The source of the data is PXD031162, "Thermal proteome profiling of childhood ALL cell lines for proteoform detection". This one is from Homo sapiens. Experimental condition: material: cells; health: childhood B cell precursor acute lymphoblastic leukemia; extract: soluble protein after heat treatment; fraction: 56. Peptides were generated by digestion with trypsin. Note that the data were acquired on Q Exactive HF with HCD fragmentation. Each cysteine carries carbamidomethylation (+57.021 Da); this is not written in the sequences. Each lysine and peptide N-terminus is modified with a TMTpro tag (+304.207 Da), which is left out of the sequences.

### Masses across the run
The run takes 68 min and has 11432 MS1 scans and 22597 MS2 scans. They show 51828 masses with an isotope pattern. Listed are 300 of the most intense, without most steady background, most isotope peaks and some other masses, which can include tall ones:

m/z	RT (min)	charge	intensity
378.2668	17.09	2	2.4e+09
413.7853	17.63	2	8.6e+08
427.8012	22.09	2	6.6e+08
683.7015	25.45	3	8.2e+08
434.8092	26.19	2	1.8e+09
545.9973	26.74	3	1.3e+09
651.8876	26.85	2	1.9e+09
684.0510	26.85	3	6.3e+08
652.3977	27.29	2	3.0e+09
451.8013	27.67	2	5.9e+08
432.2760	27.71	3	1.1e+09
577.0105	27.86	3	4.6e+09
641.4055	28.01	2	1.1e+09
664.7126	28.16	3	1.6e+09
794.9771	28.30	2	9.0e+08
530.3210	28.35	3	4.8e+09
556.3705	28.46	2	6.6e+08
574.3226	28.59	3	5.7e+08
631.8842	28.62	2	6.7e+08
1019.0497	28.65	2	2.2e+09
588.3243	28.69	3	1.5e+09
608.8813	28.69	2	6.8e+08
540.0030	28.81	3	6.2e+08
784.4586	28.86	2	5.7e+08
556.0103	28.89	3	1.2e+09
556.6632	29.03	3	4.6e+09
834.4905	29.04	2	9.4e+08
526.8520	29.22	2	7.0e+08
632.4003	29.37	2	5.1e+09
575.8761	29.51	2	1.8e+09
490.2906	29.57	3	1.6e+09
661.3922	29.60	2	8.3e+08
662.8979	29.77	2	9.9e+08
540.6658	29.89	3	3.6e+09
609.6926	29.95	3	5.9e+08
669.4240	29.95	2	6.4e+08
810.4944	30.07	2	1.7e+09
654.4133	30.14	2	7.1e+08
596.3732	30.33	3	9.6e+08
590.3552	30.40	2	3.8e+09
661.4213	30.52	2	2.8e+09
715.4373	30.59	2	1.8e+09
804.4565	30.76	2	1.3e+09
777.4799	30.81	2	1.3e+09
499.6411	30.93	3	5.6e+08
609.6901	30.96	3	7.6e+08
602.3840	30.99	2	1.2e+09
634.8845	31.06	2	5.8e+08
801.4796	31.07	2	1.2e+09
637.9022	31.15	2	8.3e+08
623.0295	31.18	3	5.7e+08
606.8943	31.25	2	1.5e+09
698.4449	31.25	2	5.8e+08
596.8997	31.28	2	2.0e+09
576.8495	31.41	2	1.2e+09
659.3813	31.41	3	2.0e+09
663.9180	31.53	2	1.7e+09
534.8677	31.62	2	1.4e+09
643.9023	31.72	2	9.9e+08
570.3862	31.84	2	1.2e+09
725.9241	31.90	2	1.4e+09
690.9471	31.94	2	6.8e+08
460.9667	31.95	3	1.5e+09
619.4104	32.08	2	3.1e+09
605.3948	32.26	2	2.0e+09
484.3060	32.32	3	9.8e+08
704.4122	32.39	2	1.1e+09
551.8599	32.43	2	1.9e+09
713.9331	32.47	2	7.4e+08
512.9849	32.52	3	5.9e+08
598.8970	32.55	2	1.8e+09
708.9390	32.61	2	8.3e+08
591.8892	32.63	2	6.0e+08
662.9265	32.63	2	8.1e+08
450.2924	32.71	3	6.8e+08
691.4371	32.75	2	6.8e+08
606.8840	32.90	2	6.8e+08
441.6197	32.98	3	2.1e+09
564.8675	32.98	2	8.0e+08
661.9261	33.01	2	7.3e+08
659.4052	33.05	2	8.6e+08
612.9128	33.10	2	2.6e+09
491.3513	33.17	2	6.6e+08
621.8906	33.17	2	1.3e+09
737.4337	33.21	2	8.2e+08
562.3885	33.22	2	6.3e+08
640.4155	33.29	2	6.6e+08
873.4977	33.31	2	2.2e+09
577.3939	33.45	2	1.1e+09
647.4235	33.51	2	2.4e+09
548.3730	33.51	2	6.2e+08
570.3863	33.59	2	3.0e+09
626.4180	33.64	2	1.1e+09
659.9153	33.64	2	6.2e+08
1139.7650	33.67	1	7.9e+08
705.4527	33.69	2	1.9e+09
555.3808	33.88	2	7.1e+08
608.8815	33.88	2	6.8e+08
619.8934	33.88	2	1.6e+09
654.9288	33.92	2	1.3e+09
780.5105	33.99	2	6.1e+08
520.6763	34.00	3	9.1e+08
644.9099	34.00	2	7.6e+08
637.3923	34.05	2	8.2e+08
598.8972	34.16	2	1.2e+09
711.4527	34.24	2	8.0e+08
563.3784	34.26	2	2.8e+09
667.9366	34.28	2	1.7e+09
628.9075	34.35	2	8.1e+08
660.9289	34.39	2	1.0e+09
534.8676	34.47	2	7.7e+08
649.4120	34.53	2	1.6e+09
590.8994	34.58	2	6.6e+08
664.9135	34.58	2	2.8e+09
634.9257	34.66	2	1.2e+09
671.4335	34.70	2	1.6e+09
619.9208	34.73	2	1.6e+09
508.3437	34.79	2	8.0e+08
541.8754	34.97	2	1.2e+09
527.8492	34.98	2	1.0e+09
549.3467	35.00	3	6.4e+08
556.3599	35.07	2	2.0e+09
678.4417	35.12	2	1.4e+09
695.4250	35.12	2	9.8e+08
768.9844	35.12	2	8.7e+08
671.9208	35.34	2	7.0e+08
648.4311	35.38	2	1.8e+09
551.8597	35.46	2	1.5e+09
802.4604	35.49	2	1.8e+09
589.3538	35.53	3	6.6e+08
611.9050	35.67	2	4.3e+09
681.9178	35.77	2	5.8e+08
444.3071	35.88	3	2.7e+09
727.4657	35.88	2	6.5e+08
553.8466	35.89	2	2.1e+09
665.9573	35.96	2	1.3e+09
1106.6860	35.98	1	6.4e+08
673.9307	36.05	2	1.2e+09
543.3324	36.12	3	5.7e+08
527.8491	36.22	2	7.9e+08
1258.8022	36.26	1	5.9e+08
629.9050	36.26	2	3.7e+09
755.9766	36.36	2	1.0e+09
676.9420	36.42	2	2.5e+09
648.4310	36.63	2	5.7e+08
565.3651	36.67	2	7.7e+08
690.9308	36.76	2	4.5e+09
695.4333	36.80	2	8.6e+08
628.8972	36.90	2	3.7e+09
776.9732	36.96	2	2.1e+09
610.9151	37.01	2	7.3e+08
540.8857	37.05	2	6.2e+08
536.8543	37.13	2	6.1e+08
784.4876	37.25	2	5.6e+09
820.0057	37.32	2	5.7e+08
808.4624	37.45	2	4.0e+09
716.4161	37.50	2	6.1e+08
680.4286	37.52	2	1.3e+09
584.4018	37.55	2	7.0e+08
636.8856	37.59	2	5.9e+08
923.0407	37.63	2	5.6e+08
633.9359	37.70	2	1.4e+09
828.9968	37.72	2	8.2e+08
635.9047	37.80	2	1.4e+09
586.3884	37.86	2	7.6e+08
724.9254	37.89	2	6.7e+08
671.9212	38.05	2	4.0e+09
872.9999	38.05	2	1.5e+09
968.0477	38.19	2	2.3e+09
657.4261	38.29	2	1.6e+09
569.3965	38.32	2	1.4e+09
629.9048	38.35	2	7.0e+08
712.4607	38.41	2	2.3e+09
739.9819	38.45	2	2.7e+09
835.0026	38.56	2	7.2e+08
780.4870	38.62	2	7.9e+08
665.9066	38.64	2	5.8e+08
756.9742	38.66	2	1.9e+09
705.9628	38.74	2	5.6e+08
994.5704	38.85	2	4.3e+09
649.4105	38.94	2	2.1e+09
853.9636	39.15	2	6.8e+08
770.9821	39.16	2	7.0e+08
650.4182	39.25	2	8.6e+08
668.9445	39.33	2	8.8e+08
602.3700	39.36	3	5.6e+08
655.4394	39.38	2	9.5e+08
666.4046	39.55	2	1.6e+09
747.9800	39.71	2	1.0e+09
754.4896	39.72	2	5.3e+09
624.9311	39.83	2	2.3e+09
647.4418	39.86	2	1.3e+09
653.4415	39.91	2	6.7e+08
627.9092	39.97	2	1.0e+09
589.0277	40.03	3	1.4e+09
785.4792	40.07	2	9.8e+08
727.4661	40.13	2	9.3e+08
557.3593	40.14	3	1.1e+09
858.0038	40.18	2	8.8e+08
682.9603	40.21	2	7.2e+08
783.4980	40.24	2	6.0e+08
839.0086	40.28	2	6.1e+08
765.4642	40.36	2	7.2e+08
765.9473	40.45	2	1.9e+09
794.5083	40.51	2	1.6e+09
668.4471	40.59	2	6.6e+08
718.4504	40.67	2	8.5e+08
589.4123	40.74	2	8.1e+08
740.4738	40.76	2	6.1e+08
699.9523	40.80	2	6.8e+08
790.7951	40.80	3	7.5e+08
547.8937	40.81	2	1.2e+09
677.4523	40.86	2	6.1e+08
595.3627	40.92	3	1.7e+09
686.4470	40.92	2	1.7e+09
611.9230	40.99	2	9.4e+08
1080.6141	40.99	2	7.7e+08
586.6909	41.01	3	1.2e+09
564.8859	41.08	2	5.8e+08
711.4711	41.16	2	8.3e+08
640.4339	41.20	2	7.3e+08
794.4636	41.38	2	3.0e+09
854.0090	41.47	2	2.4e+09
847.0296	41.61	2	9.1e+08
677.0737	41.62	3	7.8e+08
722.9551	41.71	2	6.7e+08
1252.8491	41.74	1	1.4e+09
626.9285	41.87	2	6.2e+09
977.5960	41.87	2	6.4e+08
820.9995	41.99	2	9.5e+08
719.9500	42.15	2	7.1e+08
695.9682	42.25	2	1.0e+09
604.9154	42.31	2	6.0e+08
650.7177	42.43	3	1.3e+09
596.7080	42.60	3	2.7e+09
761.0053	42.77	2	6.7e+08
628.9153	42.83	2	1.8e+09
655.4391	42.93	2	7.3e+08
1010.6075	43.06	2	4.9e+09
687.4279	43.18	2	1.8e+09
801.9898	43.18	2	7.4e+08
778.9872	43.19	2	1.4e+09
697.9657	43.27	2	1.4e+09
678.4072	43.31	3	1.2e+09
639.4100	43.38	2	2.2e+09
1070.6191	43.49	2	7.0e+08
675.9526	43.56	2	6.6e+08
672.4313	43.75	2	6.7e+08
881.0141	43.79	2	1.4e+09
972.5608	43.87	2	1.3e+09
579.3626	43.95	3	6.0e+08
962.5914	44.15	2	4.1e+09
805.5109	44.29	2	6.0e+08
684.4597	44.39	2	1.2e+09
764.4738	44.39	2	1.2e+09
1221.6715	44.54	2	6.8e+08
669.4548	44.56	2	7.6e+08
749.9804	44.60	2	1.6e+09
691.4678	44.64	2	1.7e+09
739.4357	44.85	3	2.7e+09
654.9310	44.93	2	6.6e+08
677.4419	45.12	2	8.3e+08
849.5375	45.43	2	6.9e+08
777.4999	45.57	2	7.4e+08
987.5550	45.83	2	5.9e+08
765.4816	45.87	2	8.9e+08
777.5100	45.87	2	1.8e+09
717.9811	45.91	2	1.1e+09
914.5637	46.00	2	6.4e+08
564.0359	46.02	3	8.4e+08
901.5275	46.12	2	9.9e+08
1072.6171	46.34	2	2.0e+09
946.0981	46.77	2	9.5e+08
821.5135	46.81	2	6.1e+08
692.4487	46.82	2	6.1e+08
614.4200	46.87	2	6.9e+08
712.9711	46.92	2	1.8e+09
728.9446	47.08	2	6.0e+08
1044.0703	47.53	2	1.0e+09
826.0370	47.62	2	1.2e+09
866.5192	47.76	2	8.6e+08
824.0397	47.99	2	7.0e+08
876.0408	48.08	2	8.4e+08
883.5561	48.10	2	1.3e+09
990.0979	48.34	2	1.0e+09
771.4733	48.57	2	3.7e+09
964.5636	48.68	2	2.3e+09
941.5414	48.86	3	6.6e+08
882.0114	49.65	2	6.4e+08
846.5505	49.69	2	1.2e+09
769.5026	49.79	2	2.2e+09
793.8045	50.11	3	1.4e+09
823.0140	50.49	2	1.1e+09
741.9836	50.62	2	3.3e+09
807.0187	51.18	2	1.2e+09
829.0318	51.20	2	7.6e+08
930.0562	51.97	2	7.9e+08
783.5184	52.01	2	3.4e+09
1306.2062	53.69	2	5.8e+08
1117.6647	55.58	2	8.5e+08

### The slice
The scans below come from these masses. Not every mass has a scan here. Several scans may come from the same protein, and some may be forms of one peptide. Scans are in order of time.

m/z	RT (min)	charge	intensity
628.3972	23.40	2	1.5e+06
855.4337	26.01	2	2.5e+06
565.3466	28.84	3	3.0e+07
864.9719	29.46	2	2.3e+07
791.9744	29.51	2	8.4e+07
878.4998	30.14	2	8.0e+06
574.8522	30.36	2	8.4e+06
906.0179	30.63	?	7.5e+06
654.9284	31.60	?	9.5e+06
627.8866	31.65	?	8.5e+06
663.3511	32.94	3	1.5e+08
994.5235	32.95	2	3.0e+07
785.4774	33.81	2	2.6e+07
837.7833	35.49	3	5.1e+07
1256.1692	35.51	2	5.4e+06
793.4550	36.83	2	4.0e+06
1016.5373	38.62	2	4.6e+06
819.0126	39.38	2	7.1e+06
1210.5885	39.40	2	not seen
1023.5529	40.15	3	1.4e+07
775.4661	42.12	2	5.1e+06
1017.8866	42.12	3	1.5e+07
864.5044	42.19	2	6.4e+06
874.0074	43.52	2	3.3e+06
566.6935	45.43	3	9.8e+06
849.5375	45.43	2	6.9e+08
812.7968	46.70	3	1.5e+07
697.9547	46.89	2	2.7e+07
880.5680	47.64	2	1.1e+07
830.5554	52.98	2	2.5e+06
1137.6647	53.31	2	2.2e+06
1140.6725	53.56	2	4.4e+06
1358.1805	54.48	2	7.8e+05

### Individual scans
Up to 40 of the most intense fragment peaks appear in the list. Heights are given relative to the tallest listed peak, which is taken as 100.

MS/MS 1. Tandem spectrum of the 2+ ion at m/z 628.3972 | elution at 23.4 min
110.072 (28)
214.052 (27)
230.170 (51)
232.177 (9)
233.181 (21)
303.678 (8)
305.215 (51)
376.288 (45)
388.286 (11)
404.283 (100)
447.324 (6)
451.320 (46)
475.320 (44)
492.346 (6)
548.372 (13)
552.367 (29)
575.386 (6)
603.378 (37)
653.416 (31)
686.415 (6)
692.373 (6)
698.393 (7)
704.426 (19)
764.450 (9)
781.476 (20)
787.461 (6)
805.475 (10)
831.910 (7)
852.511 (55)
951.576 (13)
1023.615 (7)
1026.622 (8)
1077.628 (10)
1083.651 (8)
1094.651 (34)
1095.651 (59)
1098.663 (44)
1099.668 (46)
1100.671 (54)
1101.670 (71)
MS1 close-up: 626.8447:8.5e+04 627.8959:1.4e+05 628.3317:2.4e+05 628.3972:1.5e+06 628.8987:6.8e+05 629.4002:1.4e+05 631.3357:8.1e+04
Fragment matches:
cleaved tag: 305.22
a2: 447.32
y1: 451.32
b2: 475.32
y2: 552.37
a4: 575.39
b4: 603.38
y3: 653.42
b5-H2O: 686.42
b5: 704.43
y5-NH3: 764.45
y5: 781.48
b6-H2O: 787.46
b6: 805.48
Putative peptide: GLGATTK
Estimated confidence: 50%
Competing matches: nothing close

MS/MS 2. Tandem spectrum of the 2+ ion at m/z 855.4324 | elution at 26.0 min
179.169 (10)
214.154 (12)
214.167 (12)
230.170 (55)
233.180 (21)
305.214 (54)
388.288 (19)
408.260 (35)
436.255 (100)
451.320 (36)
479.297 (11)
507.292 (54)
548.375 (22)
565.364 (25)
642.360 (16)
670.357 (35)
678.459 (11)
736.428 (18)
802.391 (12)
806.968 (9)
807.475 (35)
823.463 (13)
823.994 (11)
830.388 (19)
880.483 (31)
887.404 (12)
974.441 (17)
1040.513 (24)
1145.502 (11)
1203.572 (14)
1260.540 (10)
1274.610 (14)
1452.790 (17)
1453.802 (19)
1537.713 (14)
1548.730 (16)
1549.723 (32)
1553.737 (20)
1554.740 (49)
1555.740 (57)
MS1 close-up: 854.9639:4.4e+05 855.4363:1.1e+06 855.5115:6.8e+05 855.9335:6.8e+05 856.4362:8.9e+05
Fragment matches:
cleaved tag: 305.21
a1: 408.26
b1: 436.26
y1: 451.32
a2: 479.30
b2: 507.29
y2: 565.36
a3: 642.36
b3: 670.36
y4: 736.43
a4: 802.39
y5: 823.46
b4: 830.39
y6: 880.48
b5: 887.40
b6: 974.44
y7: 1040.51
b8: 1145.50
y8: 1203.57
y9: 1274.61
Putative peptide: MAYCGSGNNK
Estimated confidence: 99%
Competing matches: nothing close

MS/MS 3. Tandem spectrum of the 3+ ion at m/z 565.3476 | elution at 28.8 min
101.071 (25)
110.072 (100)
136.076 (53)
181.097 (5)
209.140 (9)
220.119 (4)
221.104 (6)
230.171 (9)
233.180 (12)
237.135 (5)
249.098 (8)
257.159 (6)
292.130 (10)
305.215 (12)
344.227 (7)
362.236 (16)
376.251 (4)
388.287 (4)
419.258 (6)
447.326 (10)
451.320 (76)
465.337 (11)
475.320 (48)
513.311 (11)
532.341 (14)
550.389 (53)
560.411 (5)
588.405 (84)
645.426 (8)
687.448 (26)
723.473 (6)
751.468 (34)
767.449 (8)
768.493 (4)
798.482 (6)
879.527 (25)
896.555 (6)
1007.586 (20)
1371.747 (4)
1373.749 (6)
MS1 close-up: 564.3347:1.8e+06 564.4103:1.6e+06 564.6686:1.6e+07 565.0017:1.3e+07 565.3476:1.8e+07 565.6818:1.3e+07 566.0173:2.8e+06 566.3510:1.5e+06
Fragment matches:
immonium Q: 101.07
immonium H: 110.07
immonium Y: 136.08
internal-HV-CO: 209.14
internal-HV: 237.14
internal-YQ: 292.13
cleaved tag: 305.22
y3++: 344.23
b1: 362.24
a2: 447.33
y1: 451.32
b2: 475.32
y2: 550.39
a3: 560.41
b3: 588.41
y3: 687.45
a4: 723.47
b4: 751.47
y4-NH3: 798.48
b5: 879.53
b6: 1007.59
Putative peptide: GILYQQHVK
Estimated confidence: 99%
Competing matches: nothing close

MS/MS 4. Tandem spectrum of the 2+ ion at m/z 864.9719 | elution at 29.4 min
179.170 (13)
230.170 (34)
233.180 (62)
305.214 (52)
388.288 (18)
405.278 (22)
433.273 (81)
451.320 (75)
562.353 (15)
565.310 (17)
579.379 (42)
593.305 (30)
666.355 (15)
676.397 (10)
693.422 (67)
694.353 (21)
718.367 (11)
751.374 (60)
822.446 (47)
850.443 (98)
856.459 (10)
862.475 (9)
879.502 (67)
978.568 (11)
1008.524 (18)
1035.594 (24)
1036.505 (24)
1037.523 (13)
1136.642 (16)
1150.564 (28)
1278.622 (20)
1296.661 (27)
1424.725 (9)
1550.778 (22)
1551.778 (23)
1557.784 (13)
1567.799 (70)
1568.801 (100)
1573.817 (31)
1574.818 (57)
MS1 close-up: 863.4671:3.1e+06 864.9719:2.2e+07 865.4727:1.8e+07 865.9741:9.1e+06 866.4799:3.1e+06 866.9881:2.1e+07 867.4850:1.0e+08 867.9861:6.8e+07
Fragment matches:
cleaved tag: 305.21
a1: 405.28
b1: 433.27
y1: 451.32
y2-NH3: 562.35
a2: 565.31
y2: 579.38
b2: 593.31
a3: 666.36
y3-NH3: 676.40
y3: 693.42
b3: 694.35
b4: 751.37
a5: 822.45
b5: 850.44
precursor-NH3++: 856.46
y4-NH3: 862.48
y4: 879.50
y5: 978.57
y6: 1035.59
y7: 1136.64
b7: 1150.56
b8: 1278.62
y8: 1296.66
Putative peptide: QCTGVWNQK
Estimated confidence: 99%
Competing matches: nothing close

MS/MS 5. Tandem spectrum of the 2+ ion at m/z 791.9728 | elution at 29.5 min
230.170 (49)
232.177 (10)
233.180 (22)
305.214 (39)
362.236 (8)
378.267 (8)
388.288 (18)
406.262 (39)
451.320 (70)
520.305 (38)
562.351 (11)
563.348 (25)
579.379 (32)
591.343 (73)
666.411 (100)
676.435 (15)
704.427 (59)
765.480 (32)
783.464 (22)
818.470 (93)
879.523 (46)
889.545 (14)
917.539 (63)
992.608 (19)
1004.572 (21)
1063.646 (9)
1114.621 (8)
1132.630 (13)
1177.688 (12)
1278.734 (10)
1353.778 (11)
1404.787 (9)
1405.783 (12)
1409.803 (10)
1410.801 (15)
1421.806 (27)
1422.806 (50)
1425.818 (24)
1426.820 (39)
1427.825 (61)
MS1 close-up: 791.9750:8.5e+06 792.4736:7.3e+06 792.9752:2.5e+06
Fragment matches:
cleaved tag: 305.21
a1: 378.27
b1: 406.26
y1: 451.32
b2: 520.31
y2-NH3: 562.35
a3: 563.35
y2: 579.38
b3: 591.34
y3: 666.41
a4: 676.44
b4: 704.43
y4: 765.48
precursor-NH3++: 783.46
b5: 818.47
y5: 879.52
a6: 889.55
b6: 917.54
y6: 992.61
b7: 1004.57
y7: 1063.65
b8-H2O: 1114.62
b8: 1132.63
y8: 1177.69
Putative peptide: TNALNVSQK
Estimated confidence: 99%
Competing matches: nothing close

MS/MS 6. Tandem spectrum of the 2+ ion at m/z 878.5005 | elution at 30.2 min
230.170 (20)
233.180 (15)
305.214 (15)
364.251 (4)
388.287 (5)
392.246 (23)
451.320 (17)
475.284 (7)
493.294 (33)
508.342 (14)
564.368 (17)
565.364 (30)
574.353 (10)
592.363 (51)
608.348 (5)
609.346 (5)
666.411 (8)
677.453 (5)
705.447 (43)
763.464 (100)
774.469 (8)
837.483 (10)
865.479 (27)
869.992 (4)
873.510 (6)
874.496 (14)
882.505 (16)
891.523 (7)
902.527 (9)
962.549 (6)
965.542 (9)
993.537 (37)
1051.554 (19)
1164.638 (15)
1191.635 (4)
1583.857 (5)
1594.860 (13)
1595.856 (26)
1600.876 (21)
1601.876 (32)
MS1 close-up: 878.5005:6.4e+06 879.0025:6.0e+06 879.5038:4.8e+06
Fragment matches:
cleaved tag: 305.21
a1: 364.25
b1: 392.25
y1: 451.32
y2: 508.34
y3: 565.36
Putative peptide: SGTSGVPPMAGGK at M+2
Estimated confidence: 35%
Competing matches: STGSGVPPMAGGK at M+2 [5%]

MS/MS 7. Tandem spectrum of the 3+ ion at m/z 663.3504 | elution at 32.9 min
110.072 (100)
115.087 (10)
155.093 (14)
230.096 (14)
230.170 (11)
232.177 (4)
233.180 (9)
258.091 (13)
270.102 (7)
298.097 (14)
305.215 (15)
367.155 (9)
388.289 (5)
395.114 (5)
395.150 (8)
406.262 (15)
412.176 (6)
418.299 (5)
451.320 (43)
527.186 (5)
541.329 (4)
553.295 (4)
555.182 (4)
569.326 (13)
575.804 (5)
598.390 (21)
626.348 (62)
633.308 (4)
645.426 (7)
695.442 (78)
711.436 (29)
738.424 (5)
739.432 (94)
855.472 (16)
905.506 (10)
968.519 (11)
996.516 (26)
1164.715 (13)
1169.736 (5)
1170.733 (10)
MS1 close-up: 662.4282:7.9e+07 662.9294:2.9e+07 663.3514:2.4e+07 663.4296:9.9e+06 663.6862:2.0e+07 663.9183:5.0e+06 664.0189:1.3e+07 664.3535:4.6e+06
Fragment matches:
immonium H: 110.07
internal-PC-CO: 230.10
internal-PC: 258.09
internal-CH-CO: 270.10
internal-CH: 298.10
cleaved tag: 305.22
internal-PCH: 395.15
b1: 406.26
y1: 451.32
a2: 541.33
internal-PCHC: 555.18
b2: 569.33
y2: 598.39
b3: 626.35
y3: 695.44
a4: 711.44
b4: 739.43
y4: 855.47
a6: 968.52
b6: 996.52
Putative peptide: TYGLPCHCPFK
Estimated confidence: 99%
Competing matches: nothing close

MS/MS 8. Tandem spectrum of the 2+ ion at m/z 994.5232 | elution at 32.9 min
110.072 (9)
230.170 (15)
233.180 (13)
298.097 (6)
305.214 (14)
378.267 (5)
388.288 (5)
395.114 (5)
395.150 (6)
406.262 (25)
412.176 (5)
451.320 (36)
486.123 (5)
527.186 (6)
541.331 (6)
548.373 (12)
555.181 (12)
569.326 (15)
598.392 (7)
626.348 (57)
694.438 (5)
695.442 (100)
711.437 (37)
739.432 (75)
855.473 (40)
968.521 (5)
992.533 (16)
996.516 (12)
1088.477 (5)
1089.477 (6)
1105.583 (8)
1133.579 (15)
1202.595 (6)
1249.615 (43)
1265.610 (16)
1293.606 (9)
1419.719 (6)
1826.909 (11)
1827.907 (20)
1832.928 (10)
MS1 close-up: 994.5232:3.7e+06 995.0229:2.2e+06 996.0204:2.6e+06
Same neutral mass as scan 7, at another charge and at about the same time. Recurring here: scan 7's b2, b3, b4, b6, y1, y2, y3 and y4.
Fragment matches:
immonium H: 110.07
internal-CH: 298.10
cleaved tag: 305.21
a1: 378.27
internal-PCH: 395.15
b1: 406.26
y1: 451.32
a2: 541.33
internal-PCHC: 555.18
b2: 569.33
y2: 598.39
b3: 626.35
y3: 695.44
a4: 711.44
b4: 739.43
y4: 855.47
a6: 968.52
y5: 992.53
b6: 996.52
a7: 1105.58
b7: 1133.58
y7: 1249.62
a8: 1265.61
b8: 1293.61
y9: 1419.72
Putative peptide: TYGLPCHCPFK
Estimated confidence: 99%
Competing matches: nothing close

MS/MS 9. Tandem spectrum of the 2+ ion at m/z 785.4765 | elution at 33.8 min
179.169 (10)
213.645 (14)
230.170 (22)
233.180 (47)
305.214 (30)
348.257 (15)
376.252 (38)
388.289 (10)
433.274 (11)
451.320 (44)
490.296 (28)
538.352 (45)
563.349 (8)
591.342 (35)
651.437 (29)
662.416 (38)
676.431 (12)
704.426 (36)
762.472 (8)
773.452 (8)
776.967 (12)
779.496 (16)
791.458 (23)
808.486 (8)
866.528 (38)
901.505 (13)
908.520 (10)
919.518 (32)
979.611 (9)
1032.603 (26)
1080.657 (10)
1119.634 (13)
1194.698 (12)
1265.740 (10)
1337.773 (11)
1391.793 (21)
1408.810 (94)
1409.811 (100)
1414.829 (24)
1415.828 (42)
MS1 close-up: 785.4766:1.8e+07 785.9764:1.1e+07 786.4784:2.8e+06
Fragment matches:
cleaved tag: 305.21
a1: 348.26
b1: 376.25
y1: 451.32
b2: 490.30
y2: 538.35
a3: 563.35
b3: 591.34
y3: 651.44
a4: 676.43
b4: 704.43
y4-NH3: 762.47
b5-H2O: 773.45
precursor-NH3++: 776.97
y4: 779.50
b5: 791.46
y5: 866.53
b6-H2O: 901.51
b6: 919.52
y6: 979.61
b7: 1032.60
y7: 1080.66
b8: 1119.63
y8: 1194.70
Putative peptide: ANTLSQLSK
Estimated confidence: 99%
Competing matches: nothing close

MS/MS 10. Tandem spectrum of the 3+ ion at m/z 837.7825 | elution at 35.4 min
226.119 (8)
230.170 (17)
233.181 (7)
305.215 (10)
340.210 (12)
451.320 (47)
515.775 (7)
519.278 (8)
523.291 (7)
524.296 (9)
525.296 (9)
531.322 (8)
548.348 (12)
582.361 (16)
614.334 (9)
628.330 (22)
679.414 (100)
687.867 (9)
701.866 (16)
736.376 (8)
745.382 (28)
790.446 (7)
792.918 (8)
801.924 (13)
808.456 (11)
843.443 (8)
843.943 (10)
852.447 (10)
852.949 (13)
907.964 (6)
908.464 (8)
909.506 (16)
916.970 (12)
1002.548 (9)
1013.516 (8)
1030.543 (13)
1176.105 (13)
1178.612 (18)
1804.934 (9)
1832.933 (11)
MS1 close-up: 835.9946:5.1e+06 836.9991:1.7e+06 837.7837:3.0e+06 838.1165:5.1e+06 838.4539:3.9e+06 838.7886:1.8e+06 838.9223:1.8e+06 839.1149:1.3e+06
Fragment matches:
internal-QP: 226.12
cleaved tag: 305.22
y3++: 340.21
y1: 451.32
b6++: 515.78
b2-NH3: 531.32
b2: 548.35
y2: 582.36
b8++: 628.33
y3: 679.41
b9++: 701.87
b10-H2O++: 736.38
b10++: 745.38
y4-H2O: 790.45
b11-H2O++: 792.92
b11++: 801.92
y4: 808.46
b12-H2O++: 843.44
b12-H2O++ isotope: 843.94
b12++: 852.45
b12++ isotope: 852.95
b13-H2O++: 907.96
b13-NH3++: 908.46
y5: 909.51
b13++: 916.97
a6: 1002.55
b6-NH3: 1013.52
b6: 1030.54
a13: 1804.93
b13: 1832.93
Putative peptide: SRPPCQPQFSLTEPMK
Estimated confidence: 99%
Competing matches: nothing close

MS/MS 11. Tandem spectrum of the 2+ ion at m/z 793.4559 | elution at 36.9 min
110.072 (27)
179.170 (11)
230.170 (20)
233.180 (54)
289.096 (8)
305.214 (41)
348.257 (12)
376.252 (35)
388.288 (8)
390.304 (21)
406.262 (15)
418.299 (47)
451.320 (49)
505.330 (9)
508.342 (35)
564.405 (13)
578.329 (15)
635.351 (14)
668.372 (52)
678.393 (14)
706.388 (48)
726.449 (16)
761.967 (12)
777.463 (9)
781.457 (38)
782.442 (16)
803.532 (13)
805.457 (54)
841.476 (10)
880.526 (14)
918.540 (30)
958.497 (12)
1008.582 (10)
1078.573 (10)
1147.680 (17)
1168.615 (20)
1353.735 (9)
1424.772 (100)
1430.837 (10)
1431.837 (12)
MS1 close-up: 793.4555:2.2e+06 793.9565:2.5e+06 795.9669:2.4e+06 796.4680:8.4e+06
Fragment matches:
internal-CGA: 289.10
cleaved tag: 305.21
a1: 390.30
b1: 418.30
y1: 451.32
y2: 508.34
b2: 578.33
b3: 635.35
y3: 668.37
a4: 678.39
b4: 706.39
a5: 777.46
y4: 781.46
b5: 805.46
y5: 880.53
b6: 918.54
y7: 1008.58
b7: 1078.57
y8: 1168.62
Putative peptide: LCGAVICGK
Estimated confidence: 99%
Competing matches: nothing close

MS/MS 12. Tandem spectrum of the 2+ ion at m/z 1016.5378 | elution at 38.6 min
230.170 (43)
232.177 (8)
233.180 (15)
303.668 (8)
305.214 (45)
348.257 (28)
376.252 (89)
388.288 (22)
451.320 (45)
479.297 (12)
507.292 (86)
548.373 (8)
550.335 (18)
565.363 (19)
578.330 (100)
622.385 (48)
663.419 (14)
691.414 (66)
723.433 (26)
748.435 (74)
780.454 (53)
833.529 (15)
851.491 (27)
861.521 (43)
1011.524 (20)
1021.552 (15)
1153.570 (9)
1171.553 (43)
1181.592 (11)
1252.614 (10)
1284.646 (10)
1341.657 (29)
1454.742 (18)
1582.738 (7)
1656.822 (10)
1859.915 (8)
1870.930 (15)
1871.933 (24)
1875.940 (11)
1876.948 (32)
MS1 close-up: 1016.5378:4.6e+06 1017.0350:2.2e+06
Fragment matches:
cleaved tag: 305.21
a1: 348.26
b1: 376.25
y1: 451.32
a2: 479.30
b2: 507.29
a3: 550.34
y2: 565.36
b3: 578.33
y3: 622.39
a4: 663.42
b4: 691.41
y4: 723.43
b5: 748.44
y5: 780.45
a6: 833.53
y6: 851.49
b6: 861.52
y7: 1011.52
b7: 1021.55
y8: 1171.55
b8: 1181.59
b9: 1252.61
y9: 1284.65
y10: 1341.66
y11: 1454.74
y13: 1656.82
Putative peptide: AMALGICCAGTGNK
Estimated confidence: 99%
Competing matches: nothing close

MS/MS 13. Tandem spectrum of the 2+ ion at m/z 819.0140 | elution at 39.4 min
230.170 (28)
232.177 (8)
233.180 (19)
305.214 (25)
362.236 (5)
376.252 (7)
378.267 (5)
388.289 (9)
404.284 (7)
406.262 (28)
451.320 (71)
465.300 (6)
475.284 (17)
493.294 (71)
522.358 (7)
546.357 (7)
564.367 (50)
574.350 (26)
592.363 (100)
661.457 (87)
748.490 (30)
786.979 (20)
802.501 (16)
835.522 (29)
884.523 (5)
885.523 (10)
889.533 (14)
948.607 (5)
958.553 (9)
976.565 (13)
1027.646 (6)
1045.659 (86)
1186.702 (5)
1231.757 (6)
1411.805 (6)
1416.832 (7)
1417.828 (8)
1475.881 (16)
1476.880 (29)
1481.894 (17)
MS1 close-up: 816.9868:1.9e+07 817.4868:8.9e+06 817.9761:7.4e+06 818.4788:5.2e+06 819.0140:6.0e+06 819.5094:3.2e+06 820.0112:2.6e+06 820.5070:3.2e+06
Fragment matches:
cleaved tag: 305.21
a1: 378.27
b1: 406.26
y1: 451.32
a2: 465.30
b2-H2O: 475.28
b2: 493.29
a3: 564.37
b3-H2O: 574.35
b3: 592.36
y3: 661.46
y4: 748.49
b5: 802.50
y5: 835.52
b6: 889.53
y6: 948.61
b7-H2O: 958.55
b7: 976.57
y7-H2O: 1027.65
y7: 1045.66
b9: 1186.70
y9: 1231.76
Putative peptide: TSVPLSSPLK
Estimated confidence: 99%
Competing matches: nothing close

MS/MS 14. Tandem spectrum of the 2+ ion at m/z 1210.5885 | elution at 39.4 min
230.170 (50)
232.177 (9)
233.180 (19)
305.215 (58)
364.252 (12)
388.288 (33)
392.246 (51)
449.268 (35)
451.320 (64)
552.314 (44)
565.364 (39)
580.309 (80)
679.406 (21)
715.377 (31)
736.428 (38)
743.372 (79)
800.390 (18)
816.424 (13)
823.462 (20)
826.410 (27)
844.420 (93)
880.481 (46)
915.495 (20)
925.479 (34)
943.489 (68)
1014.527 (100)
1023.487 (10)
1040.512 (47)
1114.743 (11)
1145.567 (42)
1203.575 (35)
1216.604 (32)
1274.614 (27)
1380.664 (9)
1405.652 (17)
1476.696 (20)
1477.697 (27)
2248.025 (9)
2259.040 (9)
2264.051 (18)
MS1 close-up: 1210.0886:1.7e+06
Fragment matches:
cleaved tag: 305.22
a1: 364.25
b1: 392.25
b2: 449.27
y1: 451.32
a3: 552.31
y2: 565.36
b3: 580.31
y3: 679.41
a4: 715.38
y4: 736.43
b4: 743.37
a5: 816.42
y5: 823.46
b5-H2O: 826.41
b5: 844.42
y6: 880.48
a6: 915.50
b6-H2O: 925.48
b6: 943.49
b7: 1014.53
y7-NH3: 1023.49
y7: 1040.51
b8: 1145.57
y8: 1203.58
b9: 1216.60
y9: 1274.61
y10: 1405.65
y11: 1476.70
y11 isotope: 1477.70
Putative peptide: SGMYTVAMAYCGSGNNK at M+1
Estimated confidence: 99%
Competing matches: nothing close

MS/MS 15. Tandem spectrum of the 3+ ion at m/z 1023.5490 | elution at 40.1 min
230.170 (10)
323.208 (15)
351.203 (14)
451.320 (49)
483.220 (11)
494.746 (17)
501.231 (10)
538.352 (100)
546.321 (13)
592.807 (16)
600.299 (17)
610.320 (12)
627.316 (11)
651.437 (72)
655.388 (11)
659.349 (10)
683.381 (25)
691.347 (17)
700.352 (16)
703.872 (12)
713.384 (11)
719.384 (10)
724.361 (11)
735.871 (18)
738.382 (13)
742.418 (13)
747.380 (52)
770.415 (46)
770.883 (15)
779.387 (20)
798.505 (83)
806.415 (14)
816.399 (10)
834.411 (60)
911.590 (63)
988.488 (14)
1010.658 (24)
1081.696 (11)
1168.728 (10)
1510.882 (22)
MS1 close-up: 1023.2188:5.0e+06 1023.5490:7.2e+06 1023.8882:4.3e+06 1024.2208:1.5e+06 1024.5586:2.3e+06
Fragment matches:
internal-PGPV: 351.20
y1: 451.32
b7++: 494.75
internal-PGTSSA: 501.23
y2: 538.35
b3-CH4SO: 546.32
b9++: 592.81
b3: 610.32
b10-H2O++: 627.32
y3: 651.44
b4-CH4SO: 683.38
b11-H2O++: 691.35
b11++: 700.35
a4: 719.38
b12++: 735.87
b4: 747.38
b5-CH4SO: 770.42
b13++: 779.39
y4: 798.51
a5: 806.42
b5-H2O: 816.40
b5: 834.41
y5: 911.59
b7: 988.49
y6: 1010.66
y7: 1081.70
y8: 1168.73
y12: 1510.88
Putative peptide: SM(ox)AHSPGPVSQASPGTSSAVLFLSK at M+1
Estimated confidence: 99%
Competing matches: nothing close

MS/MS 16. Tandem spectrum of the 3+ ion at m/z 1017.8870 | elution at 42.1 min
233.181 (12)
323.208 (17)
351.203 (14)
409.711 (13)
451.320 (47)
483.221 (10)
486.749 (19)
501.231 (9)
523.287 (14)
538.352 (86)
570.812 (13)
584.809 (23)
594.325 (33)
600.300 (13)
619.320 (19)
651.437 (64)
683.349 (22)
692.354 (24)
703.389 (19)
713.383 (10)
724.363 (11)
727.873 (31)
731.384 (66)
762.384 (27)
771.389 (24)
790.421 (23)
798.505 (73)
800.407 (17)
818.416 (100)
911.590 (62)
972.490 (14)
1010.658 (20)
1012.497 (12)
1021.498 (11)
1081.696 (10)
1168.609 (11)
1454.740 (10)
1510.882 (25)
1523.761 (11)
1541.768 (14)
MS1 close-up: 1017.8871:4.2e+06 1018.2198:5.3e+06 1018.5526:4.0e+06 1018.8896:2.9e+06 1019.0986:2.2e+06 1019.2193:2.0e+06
Fragment matches:
internal-PGPV: 351.20
b5++: 409.71
y1: 451.32
b7++: 486.75
internal-PGTSSA: 501.23
b2: 523.29
y2: 538.35
b9++: 584.81
b3: 594.33
b10-H2O++: 619.32
y3: 651.44
b11-H2O++: 683.35
b11++: 692.35
a4: 703.39
b12++: 727.87
b4: 731.38
b13-H2O++: 762.38
b13++: 771.39
a5: 790.42
y4: 798.51
b5-H2O: 800.41
b5: 818.42
y5: 911.59
b7: 972.49
y6: 1010.66
b19-H2O++: 1012.50
b19++: 1021.50
y7: 1081.70
b9: 1168.61
b12: 1454.74
y12: 1510.88
b13-H2O: 1523.76
b13: 1541.77
Putative peptide: SMAHSPGPVSQASPGTSSAVLFLSK
Estimated confidence: 99%
Competing matches: nothing close

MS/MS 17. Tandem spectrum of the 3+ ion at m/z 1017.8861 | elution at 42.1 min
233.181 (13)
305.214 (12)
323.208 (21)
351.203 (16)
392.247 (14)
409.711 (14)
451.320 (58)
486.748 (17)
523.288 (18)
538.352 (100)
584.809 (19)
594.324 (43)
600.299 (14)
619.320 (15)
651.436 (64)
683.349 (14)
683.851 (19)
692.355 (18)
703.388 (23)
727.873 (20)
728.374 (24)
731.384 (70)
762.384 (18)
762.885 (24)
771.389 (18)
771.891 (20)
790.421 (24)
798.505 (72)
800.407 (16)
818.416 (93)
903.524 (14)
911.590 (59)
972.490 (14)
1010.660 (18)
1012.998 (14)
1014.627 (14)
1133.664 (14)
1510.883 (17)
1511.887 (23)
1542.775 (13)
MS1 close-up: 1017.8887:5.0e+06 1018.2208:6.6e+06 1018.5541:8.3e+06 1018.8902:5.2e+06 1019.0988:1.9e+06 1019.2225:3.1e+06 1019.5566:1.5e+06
The same precursor as scan 16 and at about the same time. The peaks in common include that scan's b13++, y1, y2, y3, y4, y5, y6 and y12.
Fragment matches:
cleaved tag: 305.21
internal-PGPV: 351.20
b1: 392.25
b5++: 409.71
y1: 451.32
b7++: 486.75
b2: 523.29
y2: 538.35
b9++: 584.81
b3: 594.32
b10-H2O++: 619.32
y3: 651.44
b11-H2O++: 683.35
b11-H2O++ isotope: 683.85
b11++: 692.36
a4: 703.39
b12++: 727.87
b12++ isotope: 728.37
b4: 731.38
b13-H2O++: 762.38
b13-H2O++ isotope: 762.89
b13++: 771.39
b13++ isotope: 771.89
a5: 790.42
y4: 798.51
b5-H2O: 800.41
b5: 818.42
y5: 911.59
b7: 972.49
y6: 1010.66
y12: 1510.88
y12 isotope: 1511.89
Putative peptide: SMAHSPGPVSQASPGTSSAVLFLSK
Estimated confidence: 99%
Competing matches: nothing close

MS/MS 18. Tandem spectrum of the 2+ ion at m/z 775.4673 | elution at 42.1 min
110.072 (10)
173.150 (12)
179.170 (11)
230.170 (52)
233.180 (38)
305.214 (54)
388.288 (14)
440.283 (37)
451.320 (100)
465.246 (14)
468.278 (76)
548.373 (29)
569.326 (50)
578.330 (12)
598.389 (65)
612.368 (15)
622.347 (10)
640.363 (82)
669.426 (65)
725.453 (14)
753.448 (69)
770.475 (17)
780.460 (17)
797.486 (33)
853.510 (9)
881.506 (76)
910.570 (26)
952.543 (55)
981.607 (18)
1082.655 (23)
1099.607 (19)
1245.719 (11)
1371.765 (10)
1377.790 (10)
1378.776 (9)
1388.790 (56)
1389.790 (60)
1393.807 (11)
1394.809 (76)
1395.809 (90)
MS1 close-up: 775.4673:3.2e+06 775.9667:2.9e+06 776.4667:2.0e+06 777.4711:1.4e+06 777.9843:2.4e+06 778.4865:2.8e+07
Fragment matches:
cleaved tag: 305.21
a1: 440.28
y1: 451.32
b1: 468.28
b2: 569.33
y2: 598.39
a3: 612.37
b3-H2O: 622.35
b3: 640.36
y3: 669.43
a4: 725.45
b4: 753.45
y4-NH3: 780.46
y4: 797.49
a5: 853.51
b5: 881.51
y5: 910.57
b6: 952.54
y6: 981.61
y7: 1082.66
b7: 1099.61
Putative peptide: YTALQAFK
Estimated confidence: 99%
Competing matches: nothing close

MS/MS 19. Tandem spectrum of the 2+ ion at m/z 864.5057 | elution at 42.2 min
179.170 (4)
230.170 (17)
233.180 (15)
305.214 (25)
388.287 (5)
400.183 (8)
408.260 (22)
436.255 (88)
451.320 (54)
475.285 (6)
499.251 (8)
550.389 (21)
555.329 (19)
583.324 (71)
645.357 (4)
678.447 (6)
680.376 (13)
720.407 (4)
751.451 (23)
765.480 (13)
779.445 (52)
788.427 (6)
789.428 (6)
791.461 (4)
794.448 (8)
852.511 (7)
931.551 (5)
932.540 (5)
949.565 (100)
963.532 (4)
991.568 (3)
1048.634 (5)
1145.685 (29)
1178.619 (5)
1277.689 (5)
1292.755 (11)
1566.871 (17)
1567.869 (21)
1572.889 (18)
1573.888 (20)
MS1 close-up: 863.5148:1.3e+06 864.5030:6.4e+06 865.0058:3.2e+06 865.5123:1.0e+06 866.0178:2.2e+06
Fragment matches:
cleaved tag: 305.21
internal-PSSQ: 400.18
a1: 408.26
b1: 436.26
y1: 451.32
y6++: 475.29
internal-PSSQV: 499.25
y2: 550.39
a2: 555.33
b2: 583.32
y3: 678.45
b3: 680.38
a4: 751.45
y4: 765.48
b4: 779.45
y5: 852.51
y6-H2O: 931.55
y6-NH3: 932.54
y6: 949.57
b6: 963.53
y7: 1048.63
y8: 1145.69
b8: 1178.62
b9: 1277.69
y9: 1292.76
Putative peptide: MFPVPSSQVK
Estimated confidence: 99%
Competing matches: nothing close

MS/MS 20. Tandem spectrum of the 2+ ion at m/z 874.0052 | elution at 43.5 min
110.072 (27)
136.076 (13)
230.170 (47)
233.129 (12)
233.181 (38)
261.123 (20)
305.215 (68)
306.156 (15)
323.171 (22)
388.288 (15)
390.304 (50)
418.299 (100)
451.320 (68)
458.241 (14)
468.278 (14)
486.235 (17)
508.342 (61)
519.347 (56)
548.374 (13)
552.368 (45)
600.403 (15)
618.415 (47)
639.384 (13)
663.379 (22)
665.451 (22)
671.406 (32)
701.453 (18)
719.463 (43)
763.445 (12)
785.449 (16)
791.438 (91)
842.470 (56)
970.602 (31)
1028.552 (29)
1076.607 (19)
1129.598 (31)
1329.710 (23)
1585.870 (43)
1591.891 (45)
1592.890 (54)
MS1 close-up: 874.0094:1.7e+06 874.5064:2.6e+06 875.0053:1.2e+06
Fragment matches:
immonium Y: 136.08
cleaved tag: 305.22
a1: 390.30
b1: 418.30
y1: 451.32
y2: 508.34
b2: 519.35
b3-H2O: 600.40
b3: 618.42
y3: 671.41
b4-H2O: 701.45
b4: 719.46
y4: 785.45
y5: 842.47
y6: 1028.55
b7: 1076.61
y7: 1129.60
y9: 1329.71
Putative peptide: ITVTWGNYGK
Estimated confidence: 99%
Competing matches: nothing close

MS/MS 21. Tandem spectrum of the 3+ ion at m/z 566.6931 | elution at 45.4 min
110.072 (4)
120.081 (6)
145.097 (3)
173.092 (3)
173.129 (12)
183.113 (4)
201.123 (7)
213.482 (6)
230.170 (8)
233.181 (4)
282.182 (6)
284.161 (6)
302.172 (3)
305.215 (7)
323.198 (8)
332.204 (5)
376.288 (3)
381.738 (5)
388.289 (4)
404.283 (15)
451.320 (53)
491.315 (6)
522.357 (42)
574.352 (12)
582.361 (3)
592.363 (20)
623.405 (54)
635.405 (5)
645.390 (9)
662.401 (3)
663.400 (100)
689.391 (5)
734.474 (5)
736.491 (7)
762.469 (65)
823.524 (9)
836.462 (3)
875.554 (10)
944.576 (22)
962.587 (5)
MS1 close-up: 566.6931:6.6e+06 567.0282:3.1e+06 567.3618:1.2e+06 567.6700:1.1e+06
Fragment matches:
internal-TA-CO: 145.10
internal-TA: 173.09
internal-LS-CO: 173.13
internal-LS-H2O: 183.11
internal-LS: 201.12
internal-SIT-H2O: 284.16
internal-SIT: 302.17
cleaved tag: 305.22
a1: 376.29
b1: 404.28
y1: 451.32
b2: 491.32
y2: 522.36
b3-H2O: 574.35
b3: 592.36
y3: 623.41
a4: 635.41
b4-H2O: 645.39
b4: 663.40
a5: 734.47
y4: 736.49
b5: 762.47
y5: 823.52
b6: 875.55
b7-H2O: 944.58
b7: 962.59
Putative peptide: VSTAVLSITAK
Estimated confidence: 99%
Competing matches: nothing close

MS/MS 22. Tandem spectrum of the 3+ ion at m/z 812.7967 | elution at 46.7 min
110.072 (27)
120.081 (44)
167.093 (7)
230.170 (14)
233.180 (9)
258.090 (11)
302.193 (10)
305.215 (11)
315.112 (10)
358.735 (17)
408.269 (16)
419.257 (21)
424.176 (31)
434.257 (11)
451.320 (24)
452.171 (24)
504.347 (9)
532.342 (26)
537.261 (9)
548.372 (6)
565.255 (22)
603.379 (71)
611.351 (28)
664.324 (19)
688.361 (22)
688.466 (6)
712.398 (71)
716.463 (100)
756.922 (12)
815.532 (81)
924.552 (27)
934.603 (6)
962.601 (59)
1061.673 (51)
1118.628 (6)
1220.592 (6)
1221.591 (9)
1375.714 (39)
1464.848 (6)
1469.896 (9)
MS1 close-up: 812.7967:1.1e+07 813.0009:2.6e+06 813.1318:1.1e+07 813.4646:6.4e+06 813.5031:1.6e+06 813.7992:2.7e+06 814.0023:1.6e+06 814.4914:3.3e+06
Fragment matches:
immonium H: 110.07
immonium F: 120.08
internal-PC: 258.09
cleaved tag: 305.22
internal-PCG: 315.11
b1: 419.26
y1: 451.32
internal-PCGH: 452.17
a2: 504.35
b2: 532.34
internal-PCGHL: 565.26
b3: 603.38
y2: 611.35
internal-PCGHLV: 664.32
y9++: 688.36
a4: 688.47
y3: 712.40
b4: 716.46
b11++: 756.92
b5: 815.53
y5: 924.55
a6: 934.60
b6: 962.60
b7: 1061.67
y7: 1118.63
y9: 1375.71
Putative peptide: NIAIVFVPCGHLVTCK
Estimated confidence: 99%
Competing matches: nothing close

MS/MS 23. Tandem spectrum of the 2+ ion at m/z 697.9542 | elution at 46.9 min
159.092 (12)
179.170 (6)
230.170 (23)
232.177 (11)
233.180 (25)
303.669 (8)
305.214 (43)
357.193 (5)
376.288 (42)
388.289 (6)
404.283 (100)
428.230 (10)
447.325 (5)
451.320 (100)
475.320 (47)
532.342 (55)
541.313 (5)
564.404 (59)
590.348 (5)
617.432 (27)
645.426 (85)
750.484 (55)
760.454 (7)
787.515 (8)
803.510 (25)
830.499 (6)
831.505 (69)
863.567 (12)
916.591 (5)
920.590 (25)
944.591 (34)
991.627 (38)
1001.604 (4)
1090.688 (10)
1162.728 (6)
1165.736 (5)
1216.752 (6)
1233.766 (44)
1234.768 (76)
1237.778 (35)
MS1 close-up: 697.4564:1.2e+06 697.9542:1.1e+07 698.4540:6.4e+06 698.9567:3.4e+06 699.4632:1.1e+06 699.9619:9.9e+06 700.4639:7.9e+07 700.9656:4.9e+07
Fragment matches:
immonium W: 159.09
cleaved tag: 305.21
internal-GLW: 357.19
a1: 376.29
b1: 404.28
internal-AGLW: 428.23
a2: 447.33
y1: 451.32
b2: 475.32
b3: 532.34
y2: 564.40
a4: 617.43
b4: 645.43
y3: 750.48
a5: 803.51
b5: 831.51
y4: 863.57
a6: 916.59
y5: 920.59
b6: 944.59
y6: 991.63
Putative peptide: VAGLWIK
Estimated confidence: 99%
Competing matches: nothing close

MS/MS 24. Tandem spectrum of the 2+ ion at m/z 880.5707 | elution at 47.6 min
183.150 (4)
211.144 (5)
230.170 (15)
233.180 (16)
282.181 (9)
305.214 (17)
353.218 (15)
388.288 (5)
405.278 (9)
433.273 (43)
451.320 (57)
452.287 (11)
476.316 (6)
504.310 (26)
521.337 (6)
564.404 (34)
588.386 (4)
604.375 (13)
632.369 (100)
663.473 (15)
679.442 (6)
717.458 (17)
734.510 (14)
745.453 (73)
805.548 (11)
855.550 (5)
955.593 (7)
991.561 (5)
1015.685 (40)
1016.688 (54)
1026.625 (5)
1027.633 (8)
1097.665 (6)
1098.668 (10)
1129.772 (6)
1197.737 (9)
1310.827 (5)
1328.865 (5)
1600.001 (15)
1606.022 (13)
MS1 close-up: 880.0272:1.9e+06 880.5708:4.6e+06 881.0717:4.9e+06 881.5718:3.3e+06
Fragment matches:
internal-IP-CO: 183.15
internal-IP: 211.14
internal-PLA: 282.18
cleaved tag: 305.21
internal-PLAA: 353.22
a1: 405.28
b1: 433.27
y1: 451.32
internal-QIPL: 452.29
a2: 476.32
b2: 504.31
y2: 564.40
a3: 604.38
b3: 632.37
y3: 663.47
a4: 717.46
y4: 734.51
b4: 745.45
y5: 805.55
b6: 955.59
y7: 1015.69
b7: 1026.63
b8: 1097.67
y10-NH3: 1310.83
Putative peptide: QAQIPLAAVIK
Estimated confidence: 99%
Competing matches: nothing close

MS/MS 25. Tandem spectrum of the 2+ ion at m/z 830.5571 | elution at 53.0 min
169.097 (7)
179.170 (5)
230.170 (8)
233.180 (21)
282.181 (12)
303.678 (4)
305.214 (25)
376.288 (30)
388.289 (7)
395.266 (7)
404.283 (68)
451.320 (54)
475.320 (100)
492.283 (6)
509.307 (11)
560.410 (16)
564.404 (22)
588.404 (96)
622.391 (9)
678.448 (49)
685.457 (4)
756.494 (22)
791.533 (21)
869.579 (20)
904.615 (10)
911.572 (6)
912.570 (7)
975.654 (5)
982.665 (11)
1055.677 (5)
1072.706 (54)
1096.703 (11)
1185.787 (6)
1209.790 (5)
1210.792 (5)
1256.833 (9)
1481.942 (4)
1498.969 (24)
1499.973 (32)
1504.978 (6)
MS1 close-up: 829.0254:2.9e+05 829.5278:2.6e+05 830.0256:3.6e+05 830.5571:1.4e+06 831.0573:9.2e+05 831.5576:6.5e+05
Fragment matches:
internal-PA: 169.10
internal-ALP: 282.18
cleaved tag: 305.21
a1: 376.29
internal-LPAL: 395.27
b1: 404.28
y1: 451.32
b2: 475.32
internal-PALIN: 509.31
a3: 560.41
y2: 564.40
b3: 588.40
internal-PALINI: 622.39
y3: 678.45
b4: 685.46
b5: 756.49
y4: 791.53
b6: 869.58
y5: 904.62
y6: 975.65
b7: 982.67
y7-NH3: 1055.68
y7: 1072.71
b8: 1096.70
y8: 1185.79
b9: 1209.79
b9 isotope: 1210.79
y9: 1256.83
Putative peptide: VALPALINIK
Estimated confidence: 99%
Competing matches: nothing close

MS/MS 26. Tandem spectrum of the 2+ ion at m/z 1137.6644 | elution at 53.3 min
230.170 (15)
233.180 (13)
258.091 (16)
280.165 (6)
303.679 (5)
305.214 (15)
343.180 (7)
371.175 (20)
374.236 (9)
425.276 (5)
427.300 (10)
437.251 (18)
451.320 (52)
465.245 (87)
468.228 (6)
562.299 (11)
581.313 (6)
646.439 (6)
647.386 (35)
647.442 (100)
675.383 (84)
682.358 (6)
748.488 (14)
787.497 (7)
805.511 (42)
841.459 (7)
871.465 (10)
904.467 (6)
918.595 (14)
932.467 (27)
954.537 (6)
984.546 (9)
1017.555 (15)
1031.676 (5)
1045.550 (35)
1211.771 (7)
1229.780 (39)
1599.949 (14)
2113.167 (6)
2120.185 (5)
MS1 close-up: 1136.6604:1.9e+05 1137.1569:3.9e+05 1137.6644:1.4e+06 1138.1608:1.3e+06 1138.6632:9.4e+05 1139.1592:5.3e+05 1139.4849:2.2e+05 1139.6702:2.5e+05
Fragment matches:
internal-PC: 258.09
cleaved tag: 305.21
internal-LPC: 371.18
internal-IPTL: 425.28
a1: 437.25
y1: 451.32
b1: 465.25
internal-PLPC: 468.23
b2: 562.30
internal-PLPCI: 581.31
a3: 647.39
y3: 647.44
b3: 675.38
internal-PCIPTL: 682.36
y4: 748.49
y5-H2O: 787.50
y5: 805.51
a5: 904.47
y6: 918.60
b5: 932.47
a6: 1017.56
y7: 1031.68
b6: 1045.55
y9-H2O: 1211.77
y9: 1229.78
y12: 1599.95
Putative peptide: CPLPCIPTLIGTPVK
Estimated confidence: 99%
Competing matches: nothing close

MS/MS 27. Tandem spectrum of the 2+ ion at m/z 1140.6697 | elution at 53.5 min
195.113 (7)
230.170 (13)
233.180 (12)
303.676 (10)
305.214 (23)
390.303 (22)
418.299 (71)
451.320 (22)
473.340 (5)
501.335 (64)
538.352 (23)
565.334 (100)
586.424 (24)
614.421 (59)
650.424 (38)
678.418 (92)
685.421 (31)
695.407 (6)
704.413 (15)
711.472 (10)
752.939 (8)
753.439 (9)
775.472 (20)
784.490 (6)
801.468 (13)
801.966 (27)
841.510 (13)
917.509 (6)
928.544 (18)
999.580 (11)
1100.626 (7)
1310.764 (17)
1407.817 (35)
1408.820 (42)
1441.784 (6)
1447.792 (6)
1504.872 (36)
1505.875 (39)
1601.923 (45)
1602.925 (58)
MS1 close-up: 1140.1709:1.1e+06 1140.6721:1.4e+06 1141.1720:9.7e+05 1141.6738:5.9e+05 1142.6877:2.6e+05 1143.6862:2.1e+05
Fragment matches:
internal-PP: 195.11
cleaved tag: 305.21
a1: 390.30
b1: 418.30
y1: 451.32
b2-CH4SO: 501.34
y2: 538.35
b2: 565.33
b3-CH4SO: 614.42
a3: 650.42
b3: 678.42
y3: 685.42
y11-H2O++: 695.41
y11++: 704.41
b4-CH4SO: 711.47
y12++: 752.94
y12++ isotope: 753.44
b4: 775.47
y4: 784.49
y13++: 801.47
y13++ isotope: 801.97
y5: 841.51
y6: 928.54
y7: 999.58
y8: 1100.63
y10: 1310.76
y11: 1407.82
y11 isotope: 1408.82
y12: 1504.87
y12 isotope: 1505.88
y13: 1601.92
y13 isotope: 1602.93
Putative peptide: LM(ox)LPPPPLTASGVFSK at M+1
Estimated confidence: 99%
Competing matches: nothing close

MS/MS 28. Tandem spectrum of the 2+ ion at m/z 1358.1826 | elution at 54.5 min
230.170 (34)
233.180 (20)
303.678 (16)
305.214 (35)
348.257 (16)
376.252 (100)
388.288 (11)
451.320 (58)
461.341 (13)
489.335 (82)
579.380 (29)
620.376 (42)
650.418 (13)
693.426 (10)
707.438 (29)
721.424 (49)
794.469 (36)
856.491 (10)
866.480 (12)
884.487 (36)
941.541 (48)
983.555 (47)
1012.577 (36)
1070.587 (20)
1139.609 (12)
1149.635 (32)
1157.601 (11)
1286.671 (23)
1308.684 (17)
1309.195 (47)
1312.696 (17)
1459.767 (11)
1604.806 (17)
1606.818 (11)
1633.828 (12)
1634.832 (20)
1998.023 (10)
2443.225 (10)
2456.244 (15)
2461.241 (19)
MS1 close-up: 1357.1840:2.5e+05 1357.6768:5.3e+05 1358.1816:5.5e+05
Fragment matches: -
Putative peptide: unidentified

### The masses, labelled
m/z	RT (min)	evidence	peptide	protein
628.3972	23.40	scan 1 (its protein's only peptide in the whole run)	GLGATTK (only a guess)	KIFC1, if the peptide is right (rests on one peptide)
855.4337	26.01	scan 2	MAYCGSGNNK	PSMD1
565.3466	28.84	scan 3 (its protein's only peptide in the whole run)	GILYQQHVK	DOK3 (rests on one peptide)
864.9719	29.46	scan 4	QCTGVWNQK	RMND5A
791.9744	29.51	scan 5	TNALNVSQK	BABAM1
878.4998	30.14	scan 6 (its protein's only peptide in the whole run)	SGTSGVPPMAGGK at M+2 (only a guess)	KIFC1, if the peptide is right (rests on one peptide)
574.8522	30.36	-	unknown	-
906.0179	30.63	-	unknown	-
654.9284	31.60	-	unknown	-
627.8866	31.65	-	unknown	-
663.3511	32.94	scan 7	TYGLPCHCPFK	GM2A
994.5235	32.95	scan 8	TYGLPCHCPFK	GM2A
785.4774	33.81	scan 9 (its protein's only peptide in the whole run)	ANTLSQLSK	IQGAP2 (rests on one peptide)
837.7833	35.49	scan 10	SRPPCQPQFSLTEPMK	BABAM1
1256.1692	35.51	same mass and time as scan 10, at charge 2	SRPPCQPQFSLTEPMK	BABAM1
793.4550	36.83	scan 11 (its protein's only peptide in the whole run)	LCGAVICGK	FGD3 (rests on one peptide)
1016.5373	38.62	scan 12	AMALGICCAGTGNK	PSMD1
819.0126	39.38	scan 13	TSVPLSSPLK	GM2A
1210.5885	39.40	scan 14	SGMYTVAMAYCGSGNNK at M+1	PSMD1
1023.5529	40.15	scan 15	SM(ox)AHSPGPVSQASPGTSSAVLFLSK at M+1	MICAL1
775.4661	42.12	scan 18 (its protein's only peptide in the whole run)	YTALQAFK	UBR2 (rests on one peptide)
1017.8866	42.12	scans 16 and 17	SMAHSPGPVSQASPGTSSAVLFLSK	MICAL1
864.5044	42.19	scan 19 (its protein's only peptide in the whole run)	MFPVPSSQVK	AKAP11 (rests on one peptide)
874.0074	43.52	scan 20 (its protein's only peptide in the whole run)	ITVTWGNYGK	PIAS4 (rests on one peptide)
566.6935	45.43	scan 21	VSTAVLSITAK	PSMD1
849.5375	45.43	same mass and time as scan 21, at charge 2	VSTAVLSITAK	PSMD1
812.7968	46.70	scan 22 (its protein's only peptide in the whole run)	NIAIVFVPCGHLVTCK	XIAP (rests on one peptide)
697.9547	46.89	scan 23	VAGLWIK	GM2A
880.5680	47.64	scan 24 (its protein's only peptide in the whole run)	QAQIPLAAVIK	SEC24D (rests on one peptide)
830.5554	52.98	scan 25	VALPALINIK	RMND5A
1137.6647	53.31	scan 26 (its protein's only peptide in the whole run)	CPLPCIPTLIGTPVK	RACGAP1 (rests on one peptide)
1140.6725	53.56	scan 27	LM(ox)LPPPPLTASGVFSK at M+1	LIG1
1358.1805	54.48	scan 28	unknown	-

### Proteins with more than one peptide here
- Scans 2, 12, 14 and 21: 4 peptides of 26S proteasome non-ATPase regulatory subunit 1 (PSMD1, Q99460). These scans cover residues 581-597, 653-666 and 828-838 of its 953 residues.
- Scans 4 and 25: 2 peptides of E3 ubiquitin-protein transferase RMND5A (RMND5A, Q9H871). These scans cover residues 291-300 and 307-315 of its 391 residues.
- Scans 5 and 10: 2 peptides of BRISC and BRCA1-A complex member 1 (BABAM1, Q9NWV8). These scans cover residues 118-126 and 218-233 of its 329 residues.
- Scans 7, 8, 13 and 23: 3 peptides of Ganglioside GM2 activator (GM2A, P17900). These scans cover residues 72-81, 90-96 and 131-141 of its 193 residues.